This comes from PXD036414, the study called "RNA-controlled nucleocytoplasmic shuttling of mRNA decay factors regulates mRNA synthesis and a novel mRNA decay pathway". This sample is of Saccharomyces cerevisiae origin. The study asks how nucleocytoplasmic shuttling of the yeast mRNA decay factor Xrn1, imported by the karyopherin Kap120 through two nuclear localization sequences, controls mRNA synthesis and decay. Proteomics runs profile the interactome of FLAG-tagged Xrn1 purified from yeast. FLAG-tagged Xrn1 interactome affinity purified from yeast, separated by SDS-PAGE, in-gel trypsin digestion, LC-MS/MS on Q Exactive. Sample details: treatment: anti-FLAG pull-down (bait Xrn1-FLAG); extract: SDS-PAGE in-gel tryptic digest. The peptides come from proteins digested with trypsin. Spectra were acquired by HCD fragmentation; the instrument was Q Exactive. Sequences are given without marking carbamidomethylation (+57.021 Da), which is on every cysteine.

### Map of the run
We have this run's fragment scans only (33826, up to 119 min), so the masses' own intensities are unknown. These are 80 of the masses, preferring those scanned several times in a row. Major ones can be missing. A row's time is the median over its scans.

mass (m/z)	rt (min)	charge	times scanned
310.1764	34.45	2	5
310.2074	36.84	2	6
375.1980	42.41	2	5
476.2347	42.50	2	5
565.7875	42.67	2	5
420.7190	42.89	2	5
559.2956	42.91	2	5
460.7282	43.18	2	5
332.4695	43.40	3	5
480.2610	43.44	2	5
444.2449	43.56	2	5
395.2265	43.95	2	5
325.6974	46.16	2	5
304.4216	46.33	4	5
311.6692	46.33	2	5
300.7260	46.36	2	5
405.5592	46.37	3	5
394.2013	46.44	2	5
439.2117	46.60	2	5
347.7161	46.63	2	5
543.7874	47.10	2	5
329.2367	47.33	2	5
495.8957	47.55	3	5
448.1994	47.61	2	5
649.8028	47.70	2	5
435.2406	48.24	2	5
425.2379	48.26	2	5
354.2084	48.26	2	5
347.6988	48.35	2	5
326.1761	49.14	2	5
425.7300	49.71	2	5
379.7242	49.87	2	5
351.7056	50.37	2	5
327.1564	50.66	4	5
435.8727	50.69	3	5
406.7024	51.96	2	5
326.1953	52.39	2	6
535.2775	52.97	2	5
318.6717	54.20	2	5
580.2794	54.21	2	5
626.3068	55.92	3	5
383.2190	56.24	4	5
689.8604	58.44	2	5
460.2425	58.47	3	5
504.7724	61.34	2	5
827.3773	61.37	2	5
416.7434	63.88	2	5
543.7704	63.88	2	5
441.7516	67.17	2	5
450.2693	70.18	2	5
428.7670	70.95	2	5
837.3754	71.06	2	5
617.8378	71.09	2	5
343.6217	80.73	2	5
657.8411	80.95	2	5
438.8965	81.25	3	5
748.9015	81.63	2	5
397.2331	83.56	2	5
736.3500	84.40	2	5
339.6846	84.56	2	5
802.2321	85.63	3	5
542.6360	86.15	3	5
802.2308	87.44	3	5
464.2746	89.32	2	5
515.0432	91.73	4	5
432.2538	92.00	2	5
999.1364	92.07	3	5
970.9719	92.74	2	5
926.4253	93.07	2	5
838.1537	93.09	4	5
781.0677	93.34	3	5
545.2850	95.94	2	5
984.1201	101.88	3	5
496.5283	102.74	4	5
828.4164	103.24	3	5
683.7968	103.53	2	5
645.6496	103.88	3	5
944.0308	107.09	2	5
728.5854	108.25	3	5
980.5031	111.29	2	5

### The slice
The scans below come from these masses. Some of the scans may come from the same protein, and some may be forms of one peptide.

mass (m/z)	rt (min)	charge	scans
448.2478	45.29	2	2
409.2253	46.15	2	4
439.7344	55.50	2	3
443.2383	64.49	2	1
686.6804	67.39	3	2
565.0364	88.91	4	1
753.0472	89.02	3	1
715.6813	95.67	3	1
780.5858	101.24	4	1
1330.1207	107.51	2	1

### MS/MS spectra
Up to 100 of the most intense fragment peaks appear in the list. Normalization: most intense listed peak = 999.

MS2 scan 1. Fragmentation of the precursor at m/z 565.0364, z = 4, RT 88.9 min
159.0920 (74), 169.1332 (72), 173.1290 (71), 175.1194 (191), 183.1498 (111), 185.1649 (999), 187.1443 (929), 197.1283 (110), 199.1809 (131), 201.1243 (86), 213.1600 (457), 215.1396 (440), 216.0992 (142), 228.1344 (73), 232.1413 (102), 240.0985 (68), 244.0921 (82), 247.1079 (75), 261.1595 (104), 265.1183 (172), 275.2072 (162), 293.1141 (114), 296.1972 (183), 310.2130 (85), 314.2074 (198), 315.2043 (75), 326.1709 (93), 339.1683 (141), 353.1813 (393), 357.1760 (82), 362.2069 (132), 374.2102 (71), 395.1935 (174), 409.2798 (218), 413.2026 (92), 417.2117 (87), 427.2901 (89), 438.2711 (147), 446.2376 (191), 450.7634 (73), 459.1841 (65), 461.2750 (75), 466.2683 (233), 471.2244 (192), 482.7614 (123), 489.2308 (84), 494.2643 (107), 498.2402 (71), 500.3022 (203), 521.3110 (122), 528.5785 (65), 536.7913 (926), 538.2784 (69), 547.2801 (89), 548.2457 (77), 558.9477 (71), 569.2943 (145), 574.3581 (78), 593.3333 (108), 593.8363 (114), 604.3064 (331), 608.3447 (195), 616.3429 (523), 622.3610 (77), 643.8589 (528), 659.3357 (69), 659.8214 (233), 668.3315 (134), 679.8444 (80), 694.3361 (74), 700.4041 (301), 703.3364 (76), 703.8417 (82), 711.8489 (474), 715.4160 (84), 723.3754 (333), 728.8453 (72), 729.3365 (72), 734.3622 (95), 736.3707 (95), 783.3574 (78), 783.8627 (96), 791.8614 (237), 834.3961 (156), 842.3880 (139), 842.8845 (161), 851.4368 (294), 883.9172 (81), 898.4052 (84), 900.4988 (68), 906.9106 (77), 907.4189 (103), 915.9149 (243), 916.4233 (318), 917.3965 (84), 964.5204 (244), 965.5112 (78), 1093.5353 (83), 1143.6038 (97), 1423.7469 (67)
Peptide candidates:
1) VITLFTCSQNELQDSM[+15.9949]VKK (0.99)
Annotated peaks: 185.1649: a2 | 187.1443: IT-CO internal | 197.1283: IT-H2O internal | 213.1600: b2 | 215.1396: IT internal | 216.0992: SQ internal | 244.0921: NE internal | 261.1595: y4++ | 275.2072: y2 | 296.1972: b3-H2O | 314.2074: b3 | 339.1683: NEL-H2O internal | 353.1813: y6-H2O++ | 357.1760: NEL internal | 362.2069: TLF internal | 409.2798: b4-H2O | 417.2117: y7-H2O++ | 427.2901: b4 | 450.7634: y8-CH4SO++ | 459.1841: SQNE internal | 482.7614: y8++ | 521.3110: y4 | 538.2784: y9-H2O++ | 547.2801: y9++ | 574.3581: b5 | 604.3064: y10++ | 608.3447: y5 | 659.3357: y11-H2O++ | 659.8214: y11-NH3++ | 668.3315: y11++ | 679.8444: y12-CH4SO++ | 703.3364: y12-NH3++ | 703.8417: y12-NH3++ 13C | 711.8489: y12++ | 723.3754: y6 | 783.3574: y13-NH3++ | 783.8627: y13-NH3++ 13C | 791.8614: y13++ | 834.3961: y7-NH3 | 842.3880: y14++ | 842.8845: y14++ 13C | 851.4368: y7 | 883.9172: y15-CH4SO++ | 906.9106: y15-H2O++ | 907.4189: y15-NH3++ | 915.9149: y15++ | 916.4233: y15++ 13C | 964.5204: y8 | 1143.6038: y10-CH4SO

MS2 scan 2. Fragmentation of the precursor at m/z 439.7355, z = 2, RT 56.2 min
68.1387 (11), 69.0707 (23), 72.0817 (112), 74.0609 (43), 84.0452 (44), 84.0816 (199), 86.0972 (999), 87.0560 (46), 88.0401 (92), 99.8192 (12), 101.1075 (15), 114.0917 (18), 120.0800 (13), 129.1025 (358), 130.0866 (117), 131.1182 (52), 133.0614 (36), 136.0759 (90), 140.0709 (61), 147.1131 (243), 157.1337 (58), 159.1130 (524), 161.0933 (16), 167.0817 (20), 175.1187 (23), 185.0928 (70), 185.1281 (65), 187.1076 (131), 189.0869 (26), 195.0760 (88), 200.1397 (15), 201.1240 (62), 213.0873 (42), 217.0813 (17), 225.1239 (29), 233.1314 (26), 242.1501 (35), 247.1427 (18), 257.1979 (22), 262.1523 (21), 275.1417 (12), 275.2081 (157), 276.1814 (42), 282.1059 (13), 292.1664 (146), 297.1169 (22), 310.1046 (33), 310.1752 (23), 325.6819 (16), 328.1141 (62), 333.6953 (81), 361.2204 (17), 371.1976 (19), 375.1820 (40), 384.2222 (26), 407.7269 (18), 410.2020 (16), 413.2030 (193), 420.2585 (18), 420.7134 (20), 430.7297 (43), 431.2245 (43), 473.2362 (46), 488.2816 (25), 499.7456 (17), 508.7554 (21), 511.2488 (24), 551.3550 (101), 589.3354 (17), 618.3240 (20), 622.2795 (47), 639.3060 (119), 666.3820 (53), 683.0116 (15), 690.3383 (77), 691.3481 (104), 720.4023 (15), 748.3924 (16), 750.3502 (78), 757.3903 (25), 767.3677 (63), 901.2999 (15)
Peptide candidates:
1) [-17.0265]-QTDIYKK (0.95)
Annotated peaks: 74.0609: immonium T | 84.0452: a1 | 84.0816: immonium K-NH3 | 86.0972: immonium L/I | 88.0401: immonium D | 101.1075: immonium K | 129.1025: y1-H2O | 130.0866: y1-NH3 | 136.0759: immonium Y | 147.1131: y1 | 185.0928: a2 | 195.0760: b2-H2O | 213.0873: b2 | 257.1979: y2-H2O | 275.2081: y2 | 276.1814: y4++ | 310.1046: b3-H2O | 328.1141: b3 | 333.6953: y5++ | 384.2222: y6++ | 420.2585: y3-H2O | 430.7297: prec-H2O++ | 431.2245: prec-NH3++ | 551.3550: y4 | 666.3820: y5

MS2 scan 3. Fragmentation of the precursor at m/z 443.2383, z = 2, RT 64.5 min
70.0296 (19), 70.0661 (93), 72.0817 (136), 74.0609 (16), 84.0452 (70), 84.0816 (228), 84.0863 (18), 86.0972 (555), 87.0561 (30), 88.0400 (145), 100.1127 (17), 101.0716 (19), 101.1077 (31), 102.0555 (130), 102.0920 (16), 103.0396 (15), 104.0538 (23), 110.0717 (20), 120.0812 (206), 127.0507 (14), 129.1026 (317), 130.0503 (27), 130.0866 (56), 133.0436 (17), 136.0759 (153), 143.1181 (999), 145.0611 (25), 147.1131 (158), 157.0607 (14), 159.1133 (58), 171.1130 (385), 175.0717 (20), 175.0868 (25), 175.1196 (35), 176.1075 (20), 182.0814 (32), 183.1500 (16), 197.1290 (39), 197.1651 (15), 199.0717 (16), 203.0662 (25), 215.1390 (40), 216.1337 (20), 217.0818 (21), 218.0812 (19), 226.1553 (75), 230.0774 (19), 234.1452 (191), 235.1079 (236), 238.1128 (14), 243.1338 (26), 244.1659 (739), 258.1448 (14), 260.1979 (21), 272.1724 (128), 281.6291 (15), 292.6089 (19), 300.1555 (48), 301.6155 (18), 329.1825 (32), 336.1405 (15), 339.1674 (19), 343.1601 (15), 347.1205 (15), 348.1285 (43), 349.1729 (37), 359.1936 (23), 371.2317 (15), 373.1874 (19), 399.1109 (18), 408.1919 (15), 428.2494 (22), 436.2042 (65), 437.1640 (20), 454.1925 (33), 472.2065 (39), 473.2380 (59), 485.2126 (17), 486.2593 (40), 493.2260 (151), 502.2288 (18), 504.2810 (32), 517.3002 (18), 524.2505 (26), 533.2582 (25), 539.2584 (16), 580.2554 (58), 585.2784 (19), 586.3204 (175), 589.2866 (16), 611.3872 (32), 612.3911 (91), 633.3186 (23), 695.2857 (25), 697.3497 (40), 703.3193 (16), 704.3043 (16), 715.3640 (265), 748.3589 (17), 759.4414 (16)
Peptide candidates:
1) GLELNDPK (0.99)
Annotated peaks: 70.0661: immonium P | 84.0452: immonium E-H2O | 84.0816: immonium K-NH3 | 86.0972: immonium L/I | 87.0561: immonium N | 88.0400: immonium D | 101.1077: immonium K | 102.0555: immonium E | 129.1026: y1-H2O | 130.0866: y1-NH3 | 143.1181: a2 | 147.1131: y1 | 171.1130: b2 | 215.1390: LE-CO internal | 226.1553: y2-H2O | 230.0774: ND internal | 243.1338: LE internal | 244.1659: y2 | 300.1555: b3 | 343.1601: LND internal | 359.1936: y3 | 472.2065: ELND internal | 473.2380: y4 | 586.3204: y5 | 697.3497: y6-H2O | 715.3640: y6
Probable co-eluting peptide: DFKLEDSGSDSK, charge 3, m/z 443.21; its peaks: 234.1452: y2 | 349.1729: y3 | 436.2042: y4 | 493.2260: y5 | 504.2810: b4 | 580.2554: y6 | 695.2857: y7

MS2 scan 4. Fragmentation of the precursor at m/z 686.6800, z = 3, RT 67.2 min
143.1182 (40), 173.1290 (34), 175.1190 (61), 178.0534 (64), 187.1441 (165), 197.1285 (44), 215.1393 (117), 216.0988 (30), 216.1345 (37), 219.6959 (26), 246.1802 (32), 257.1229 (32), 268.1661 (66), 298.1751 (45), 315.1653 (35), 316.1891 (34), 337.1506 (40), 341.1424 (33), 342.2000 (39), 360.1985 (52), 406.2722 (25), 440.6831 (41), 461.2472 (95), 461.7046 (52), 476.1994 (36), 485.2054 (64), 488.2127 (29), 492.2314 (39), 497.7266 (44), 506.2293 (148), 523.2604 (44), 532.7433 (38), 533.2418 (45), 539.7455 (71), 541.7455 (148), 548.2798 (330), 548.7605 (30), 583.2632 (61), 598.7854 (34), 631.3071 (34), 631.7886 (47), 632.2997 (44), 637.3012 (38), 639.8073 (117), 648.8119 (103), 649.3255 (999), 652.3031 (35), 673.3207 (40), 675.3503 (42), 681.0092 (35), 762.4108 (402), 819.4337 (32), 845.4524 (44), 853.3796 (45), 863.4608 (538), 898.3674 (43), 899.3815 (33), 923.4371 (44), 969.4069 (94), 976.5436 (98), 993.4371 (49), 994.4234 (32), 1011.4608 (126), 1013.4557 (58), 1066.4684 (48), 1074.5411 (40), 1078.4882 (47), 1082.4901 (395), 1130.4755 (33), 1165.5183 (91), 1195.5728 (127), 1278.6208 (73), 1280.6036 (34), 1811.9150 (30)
Peptide candidates:
1) ISNAHNSESAAITITSTNAR (0.99)
Annotated peaks: 173.1290: a2 | 175.1190: y1 | 187.1441: IT-CO internal | 197.1285: IT-H2O internal | 215.1393: IT internal | 216.0988: TN internal | 298.1751: TIT-H2O internal | 315.1653: b3 | 316.1891: TIT internal | 360.1985: y3 | 461.2472: y4 | 461.7046: b9-H2O++ | 506.2293: b10++ | 523.2604: b5 | 532.7433: b11-H2O++ | 533.2418: b11-H2O++ 13C | 541.7455: b11++ | 548.2798: y5 | 632.2997: y6-NH3 | 637.3012: b6 | 639.8073: b13-H2O++ | 648.8119: b13++ | 649.3255: y6 | 681.0092: prec-NH3+++ | 762.4108: y7 | 845.4524: y8-H2O | 853.3796: b8 | 863.4608: y8 | 976.5436: y9 | 993.4371: b10-H2O | 994.4234: b10-NH3 | 1011.4608: b10 | 1082.4901: b11 | 1195.5728: b12 | 1278.6208: b13-H2O

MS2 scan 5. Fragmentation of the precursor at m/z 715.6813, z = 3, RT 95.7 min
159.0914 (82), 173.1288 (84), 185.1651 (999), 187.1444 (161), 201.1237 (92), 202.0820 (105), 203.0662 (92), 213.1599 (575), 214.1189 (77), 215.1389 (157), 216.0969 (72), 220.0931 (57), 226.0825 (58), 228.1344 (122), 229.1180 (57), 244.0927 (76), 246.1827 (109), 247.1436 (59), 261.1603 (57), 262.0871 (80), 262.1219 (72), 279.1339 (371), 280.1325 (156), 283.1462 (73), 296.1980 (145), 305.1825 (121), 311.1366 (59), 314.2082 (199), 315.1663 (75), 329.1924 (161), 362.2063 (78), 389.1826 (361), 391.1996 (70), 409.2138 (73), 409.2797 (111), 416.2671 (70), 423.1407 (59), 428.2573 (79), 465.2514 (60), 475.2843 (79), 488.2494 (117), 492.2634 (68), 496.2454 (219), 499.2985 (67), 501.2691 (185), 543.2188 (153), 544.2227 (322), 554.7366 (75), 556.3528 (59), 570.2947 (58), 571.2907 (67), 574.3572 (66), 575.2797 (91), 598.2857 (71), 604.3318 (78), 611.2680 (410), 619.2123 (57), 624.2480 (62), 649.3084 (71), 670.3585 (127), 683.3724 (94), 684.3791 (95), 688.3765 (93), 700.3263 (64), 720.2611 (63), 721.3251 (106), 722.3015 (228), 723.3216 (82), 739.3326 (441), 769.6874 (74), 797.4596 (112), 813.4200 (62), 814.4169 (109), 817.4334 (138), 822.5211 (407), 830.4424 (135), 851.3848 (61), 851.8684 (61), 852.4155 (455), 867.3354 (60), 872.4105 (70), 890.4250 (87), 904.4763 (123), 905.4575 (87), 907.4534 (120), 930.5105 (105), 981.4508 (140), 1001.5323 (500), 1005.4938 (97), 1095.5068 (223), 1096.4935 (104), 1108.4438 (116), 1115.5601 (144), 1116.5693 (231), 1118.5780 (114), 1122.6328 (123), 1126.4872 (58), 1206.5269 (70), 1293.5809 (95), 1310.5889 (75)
Compared with scan 1, the neutral mass is about 112.09 Da lighter. Shared peaks include that scan's b2, b3 and b5. Moved by the same mass: scan 1's y4 to 409.2138 (y3 here), y5 to 496.2454 (y4 here), y6 to 611.2680 (y5 here), y7 to 739.3326 (y6 here), y8 to 852.4155 (y7 here).
Peptide candidates:
1) VITLFTCSQNELQDSM[+31.9898]VK (0.90)
Annotated peaks: 185.1651: a2 | 213.1599: b2 | 246.1827: y2 | 296.1980: b3-H2O | 314.2082: b3 | 362.2063: TLF internal | 391.1996: y3-H2O | 409.2138: y3 | 409.2797: b4-H2O | 496.2454: y4 | 556.3528: b5-H2O | 574.3572: b5 | 611.2680: y5 | 721.3251: y6-H2O | 722.3015: y6-NH3 | 739.3326: y6 | 817.4334: b7-H2O | 852.4155: y7 | 904.4763: b8-H2O | 981.4508: y8 | 1095.5068: y9 | 1206.5269: y10-NH3 | 1293.5809: y11-NH3 | 1310.5889: y11

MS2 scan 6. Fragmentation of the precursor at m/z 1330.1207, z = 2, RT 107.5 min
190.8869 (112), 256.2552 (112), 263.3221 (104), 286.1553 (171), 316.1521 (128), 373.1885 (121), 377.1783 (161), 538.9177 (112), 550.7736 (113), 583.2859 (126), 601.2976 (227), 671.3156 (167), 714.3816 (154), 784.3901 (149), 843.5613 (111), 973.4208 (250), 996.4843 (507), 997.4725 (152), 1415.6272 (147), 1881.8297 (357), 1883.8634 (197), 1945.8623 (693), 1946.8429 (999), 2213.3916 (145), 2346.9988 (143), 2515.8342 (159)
Peptide candidates:
1) VWSLDIPNGFDAGSGM[+15.9949]PDIFFSDR (0.90)
Annotated peaks: 286.1553: b2 | 316.1521: SLD internal | 373.1885: b3 | 377.1783: y3 | 583.2859: b5-H2O | 601.2976: b5 | 671.3156: y5 | 714.3816: b6 | 973.4208: y18++ | 996.4843: y8 | 1415.6272: y13 | 1881.8297: y18-CH4SO

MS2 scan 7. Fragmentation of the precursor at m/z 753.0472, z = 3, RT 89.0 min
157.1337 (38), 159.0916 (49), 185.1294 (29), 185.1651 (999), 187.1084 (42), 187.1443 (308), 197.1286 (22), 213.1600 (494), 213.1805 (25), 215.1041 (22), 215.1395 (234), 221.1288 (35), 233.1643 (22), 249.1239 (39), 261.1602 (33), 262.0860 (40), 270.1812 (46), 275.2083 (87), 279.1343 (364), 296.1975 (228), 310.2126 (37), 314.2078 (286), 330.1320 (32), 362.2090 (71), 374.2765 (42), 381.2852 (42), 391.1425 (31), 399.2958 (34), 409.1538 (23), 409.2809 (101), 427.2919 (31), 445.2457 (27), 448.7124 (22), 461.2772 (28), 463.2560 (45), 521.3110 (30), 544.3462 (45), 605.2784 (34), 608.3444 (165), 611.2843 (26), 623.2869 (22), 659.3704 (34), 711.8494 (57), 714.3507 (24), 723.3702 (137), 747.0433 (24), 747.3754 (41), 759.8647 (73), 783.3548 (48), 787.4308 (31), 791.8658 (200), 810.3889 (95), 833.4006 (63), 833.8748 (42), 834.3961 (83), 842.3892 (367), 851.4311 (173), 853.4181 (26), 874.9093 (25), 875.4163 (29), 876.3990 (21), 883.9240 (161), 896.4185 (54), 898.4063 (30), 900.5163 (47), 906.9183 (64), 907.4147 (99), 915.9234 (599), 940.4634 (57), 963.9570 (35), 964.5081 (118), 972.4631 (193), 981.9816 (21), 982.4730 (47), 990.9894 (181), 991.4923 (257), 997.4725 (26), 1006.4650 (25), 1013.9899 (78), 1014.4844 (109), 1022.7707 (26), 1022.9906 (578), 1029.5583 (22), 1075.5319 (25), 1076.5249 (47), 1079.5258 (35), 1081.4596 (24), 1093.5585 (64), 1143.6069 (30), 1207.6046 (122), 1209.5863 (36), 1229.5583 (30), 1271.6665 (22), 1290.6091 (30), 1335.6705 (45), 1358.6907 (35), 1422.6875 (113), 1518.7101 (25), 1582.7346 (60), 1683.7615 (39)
Same neutral mass as scan 1, at another charge and at about the same time. The peaks in common include that scan's y5, y6, y7, y8, y12++, y13++, y14++ and y15++.
Peptide candidates:
1) VITLFTCSQNELQDSM[+15.9949]VKK (0.99)
Annotated peaks: 185.1651: a2 | 187.1443: IT-CO internal | 197.1286: IT-H2O internal | 213.1600: b2 | 215.1395: IT internal | 221.1288: FT-CO internal | 249.1239: FT internal | 261.1602: y4++ | 262.0860: TC internal | 275.2083: y2 | 296.1975: b3-H2O | 314.2078: b3 | 362.2090: TLF internal | 374.2765: y3 | 391.1425: FTC-H2O internal | 399.2958: a4 | 409.1538: FTC internal | 409.2809: b4-H2O | 427.2919: b4 | 463.2560: TLFT internal | 521.3110: y4 | 544.3462: y5-CH4SO | 608.3444: y5 | 659.3704: y6-CH4SO | 711.8494: y12++ | 723.3702: y6 | 747.0433: prec-H2O+++ | 747.3754: prec-NH3+++ | 759.8647: y13-CH4SO++ | 783.3548: y13-NH3++ | 787.4308: y7-CH4SO | 791.8658: y13++ | 810.3889: y14-CH4SO++ | 833.8748: y14-NH3++ | 834.3961: y7-NH3 | 842.3892: y14++ | 851.4311: y7 | 883.9240: y15-CH4SO++ | 900.5163: y8-CH4SO | 906.9183: y15-H2O++ | 907.4147: y15-NH3++ | 915.9234: y15++ | 940.4634: y16-CH4SO++ | 963.9570: y16-NH3++ | 964.5081: y8 | 972.4631: y16++ | 990.9894: y17-CH4SO++ | 991.4923: y17-CH4SO++ 13C | 1013.9899: y17-H2O++ | 1014.4844: y17-NH3++ | 1022.9906: y17++ | 1029.5583: y9-CH4SO | 1076.5249: y9-NH3 | 1079.5258: y18++ | 1093.5585: y9 | 1143.6069: y10-CH4SO | 1207.6046: y10 | 1271.6665: y11-CH4SO | 1335.6705: y11 | 1358.6907: y12-CH4SO | 1422.6875: y12 | 1582.7346: y13 | 1683.7615: y14

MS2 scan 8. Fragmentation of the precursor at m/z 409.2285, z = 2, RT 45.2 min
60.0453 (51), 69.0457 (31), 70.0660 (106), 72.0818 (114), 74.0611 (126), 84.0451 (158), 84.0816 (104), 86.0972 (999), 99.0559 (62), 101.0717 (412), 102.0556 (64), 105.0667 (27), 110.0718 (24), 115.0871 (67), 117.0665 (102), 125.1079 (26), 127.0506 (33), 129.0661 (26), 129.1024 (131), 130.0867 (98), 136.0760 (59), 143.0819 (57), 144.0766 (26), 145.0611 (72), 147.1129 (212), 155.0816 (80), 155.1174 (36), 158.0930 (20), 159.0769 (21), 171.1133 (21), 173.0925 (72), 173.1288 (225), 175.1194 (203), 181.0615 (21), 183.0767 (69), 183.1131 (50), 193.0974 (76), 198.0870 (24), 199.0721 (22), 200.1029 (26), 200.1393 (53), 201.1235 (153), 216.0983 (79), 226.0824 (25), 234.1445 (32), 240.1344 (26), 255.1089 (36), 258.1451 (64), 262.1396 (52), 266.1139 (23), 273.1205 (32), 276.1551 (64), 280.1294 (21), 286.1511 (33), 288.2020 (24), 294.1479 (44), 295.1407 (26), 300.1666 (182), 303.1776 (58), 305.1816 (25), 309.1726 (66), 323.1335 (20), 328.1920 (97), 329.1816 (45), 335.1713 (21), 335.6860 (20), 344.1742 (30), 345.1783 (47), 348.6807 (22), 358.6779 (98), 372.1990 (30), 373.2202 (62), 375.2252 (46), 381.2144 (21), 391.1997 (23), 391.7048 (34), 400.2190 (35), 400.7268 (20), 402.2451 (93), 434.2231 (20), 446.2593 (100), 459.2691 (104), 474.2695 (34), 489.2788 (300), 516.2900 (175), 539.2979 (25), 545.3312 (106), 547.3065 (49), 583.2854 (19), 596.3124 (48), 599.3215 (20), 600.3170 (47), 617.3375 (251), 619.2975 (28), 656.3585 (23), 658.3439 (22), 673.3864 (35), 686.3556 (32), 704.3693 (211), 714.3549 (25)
Peptide candidates:
1) LSQSVQR (0.90)
Annotated peaks: 60.0453: immonium S | 72.0818: immonium V | 84.0451: immonium Q-NH3 | 86.0972: immonium L/I | 101.0717: immonium Q | 158.0930: y1-NH3 | 173.1288: a2 | 175.1194: y1 | 183.1131: b2-H2O | 198.0870: SQ-H2O internal | 201.1235: b2 | 216.0983: SQ internal | 286.1511: y2-NH3 | 300.1666: y5-H2O++ | 303.1776: y2 | 309.1726: y5++ | 329.1816: b3 | 344.1742: y6-NH3++ | 402.2451: y3 | 489.2788: y4 | 599.3215: y5-H2O | 617.3375: y5 | 686.3556: y6-H2O | 704.3693: y6

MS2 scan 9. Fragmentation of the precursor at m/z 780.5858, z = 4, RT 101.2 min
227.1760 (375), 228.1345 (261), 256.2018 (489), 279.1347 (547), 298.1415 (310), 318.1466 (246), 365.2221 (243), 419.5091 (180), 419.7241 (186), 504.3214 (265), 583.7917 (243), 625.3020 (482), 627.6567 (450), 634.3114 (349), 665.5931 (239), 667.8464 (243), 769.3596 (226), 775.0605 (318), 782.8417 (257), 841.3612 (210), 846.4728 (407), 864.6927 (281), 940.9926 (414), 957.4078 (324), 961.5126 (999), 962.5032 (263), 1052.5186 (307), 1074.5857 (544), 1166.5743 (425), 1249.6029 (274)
Peptide candidates: none found

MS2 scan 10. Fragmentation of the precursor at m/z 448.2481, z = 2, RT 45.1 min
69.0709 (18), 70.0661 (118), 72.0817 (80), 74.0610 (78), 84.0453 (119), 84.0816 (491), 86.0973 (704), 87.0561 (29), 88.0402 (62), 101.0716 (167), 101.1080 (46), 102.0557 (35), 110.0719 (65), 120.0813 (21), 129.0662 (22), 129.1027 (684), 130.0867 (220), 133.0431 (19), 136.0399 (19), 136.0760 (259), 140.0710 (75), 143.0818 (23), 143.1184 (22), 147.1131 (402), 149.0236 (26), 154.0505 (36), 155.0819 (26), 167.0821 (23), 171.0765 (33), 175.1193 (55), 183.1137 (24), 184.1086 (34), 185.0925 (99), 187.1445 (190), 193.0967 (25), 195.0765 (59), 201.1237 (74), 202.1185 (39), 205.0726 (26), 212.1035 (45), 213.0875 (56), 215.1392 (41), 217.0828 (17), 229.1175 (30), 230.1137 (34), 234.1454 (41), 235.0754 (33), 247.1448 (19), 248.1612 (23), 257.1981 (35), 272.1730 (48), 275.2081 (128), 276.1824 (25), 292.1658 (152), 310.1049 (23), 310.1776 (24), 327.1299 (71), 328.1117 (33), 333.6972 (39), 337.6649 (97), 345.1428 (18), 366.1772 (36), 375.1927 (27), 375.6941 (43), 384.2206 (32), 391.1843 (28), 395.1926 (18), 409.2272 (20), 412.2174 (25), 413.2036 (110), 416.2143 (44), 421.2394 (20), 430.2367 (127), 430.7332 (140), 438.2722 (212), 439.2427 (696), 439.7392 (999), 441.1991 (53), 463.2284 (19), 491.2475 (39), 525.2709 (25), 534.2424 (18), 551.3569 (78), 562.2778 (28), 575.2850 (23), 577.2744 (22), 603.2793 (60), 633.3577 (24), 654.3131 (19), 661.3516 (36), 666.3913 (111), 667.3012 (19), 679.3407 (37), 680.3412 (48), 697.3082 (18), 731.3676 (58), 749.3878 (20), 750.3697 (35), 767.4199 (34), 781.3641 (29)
Relative to scan 2, the neutral mass is about 17.03 Da heavier. Recurring here: scan 2's y1, y2, y4, y4++, y5, y5++ and y6++. Moved by the same mass: scan 2's b2 to 230.1137, b3 to 345.1428.
Peptide candidates:
1) QTDIYKK (0.99)
Annotated peaks: 74.0610: immonium T | 84.0453: immonium Q-NH3 | 84.0816: immonium K-NH3 | 86.0973: immonium L/I | 88.0402: immonium D | 101.0716: a1 | 101.1080: immonium K | 129.1027: y1-H2O | 130.0867: y1-NH3 | 136.0760: immonium Y | 147.1131: y1 | 201.1237: DI-CO internal | 202.1185: a2 | 212.1035: b2-H2O | 213.0875: b2-NH3 | 217.0828: TD internal | 229.1175: DI internal | 230.1137: b2 | 257.1981: y2-H2O | 275.2081: y2 | 276.1824: y4++ | 292.1658: YK internal | 327.1299: b3-H2O | 328.1117: b3-NH3 | 333.6972: y5++ | 345.1428: b3 | 375.1927: b6++ | 384.2206: y6++ | 421.2394: y3-NH3 | 438.2722: y3 | 439.2427: prec-H2O++ | 439.7392: prec-NH3++ | 441.1991: b4-NH3 | 551.3569: y4 | 603.2793: b5-H2O | 666.3913: y5 | 731.3676: b6-H2O | 749.3878: b6 | 767.4199: y6

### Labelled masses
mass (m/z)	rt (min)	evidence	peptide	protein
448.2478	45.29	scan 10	QTDIYKK	EDC3
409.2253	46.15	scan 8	LSQSVQR	BFR2
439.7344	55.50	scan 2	[-17.0265]-QTDIYKK	EDC3
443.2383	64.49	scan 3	GLELNDPK	BFR2
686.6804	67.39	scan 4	ISNAHNSESAAITITSTNAR	BFR2
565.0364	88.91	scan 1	VITLFTCSQNELQDSM[+15.9949]VKK	EDC3
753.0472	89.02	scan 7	VITLFTCSQNELQDSM[+15.9949]VKK	EDC3
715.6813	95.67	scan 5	VITLFTCSQNELQDSM[+31.9898]VK	EDC3
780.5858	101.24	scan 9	unknown	-
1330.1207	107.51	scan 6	VWSLDIPNGFDAGSGM[+15.9949]PDIFFSDR	EDC3

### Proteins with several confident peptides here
- Scans 1, 2, 5, 6, 7 and 10: 4 peptides of Enhancer of mRNA-decapping protein 3 (EDC3, P39998). These scans cover residues 370-395 and 462-485 of its 551 residues.
- Scans 3, 4 and 8: 3 peptides of Protein BFR2 (BFR2, Q06631). These scans cover residues 72-79, 165-171 and 426-445 of its 534 residues.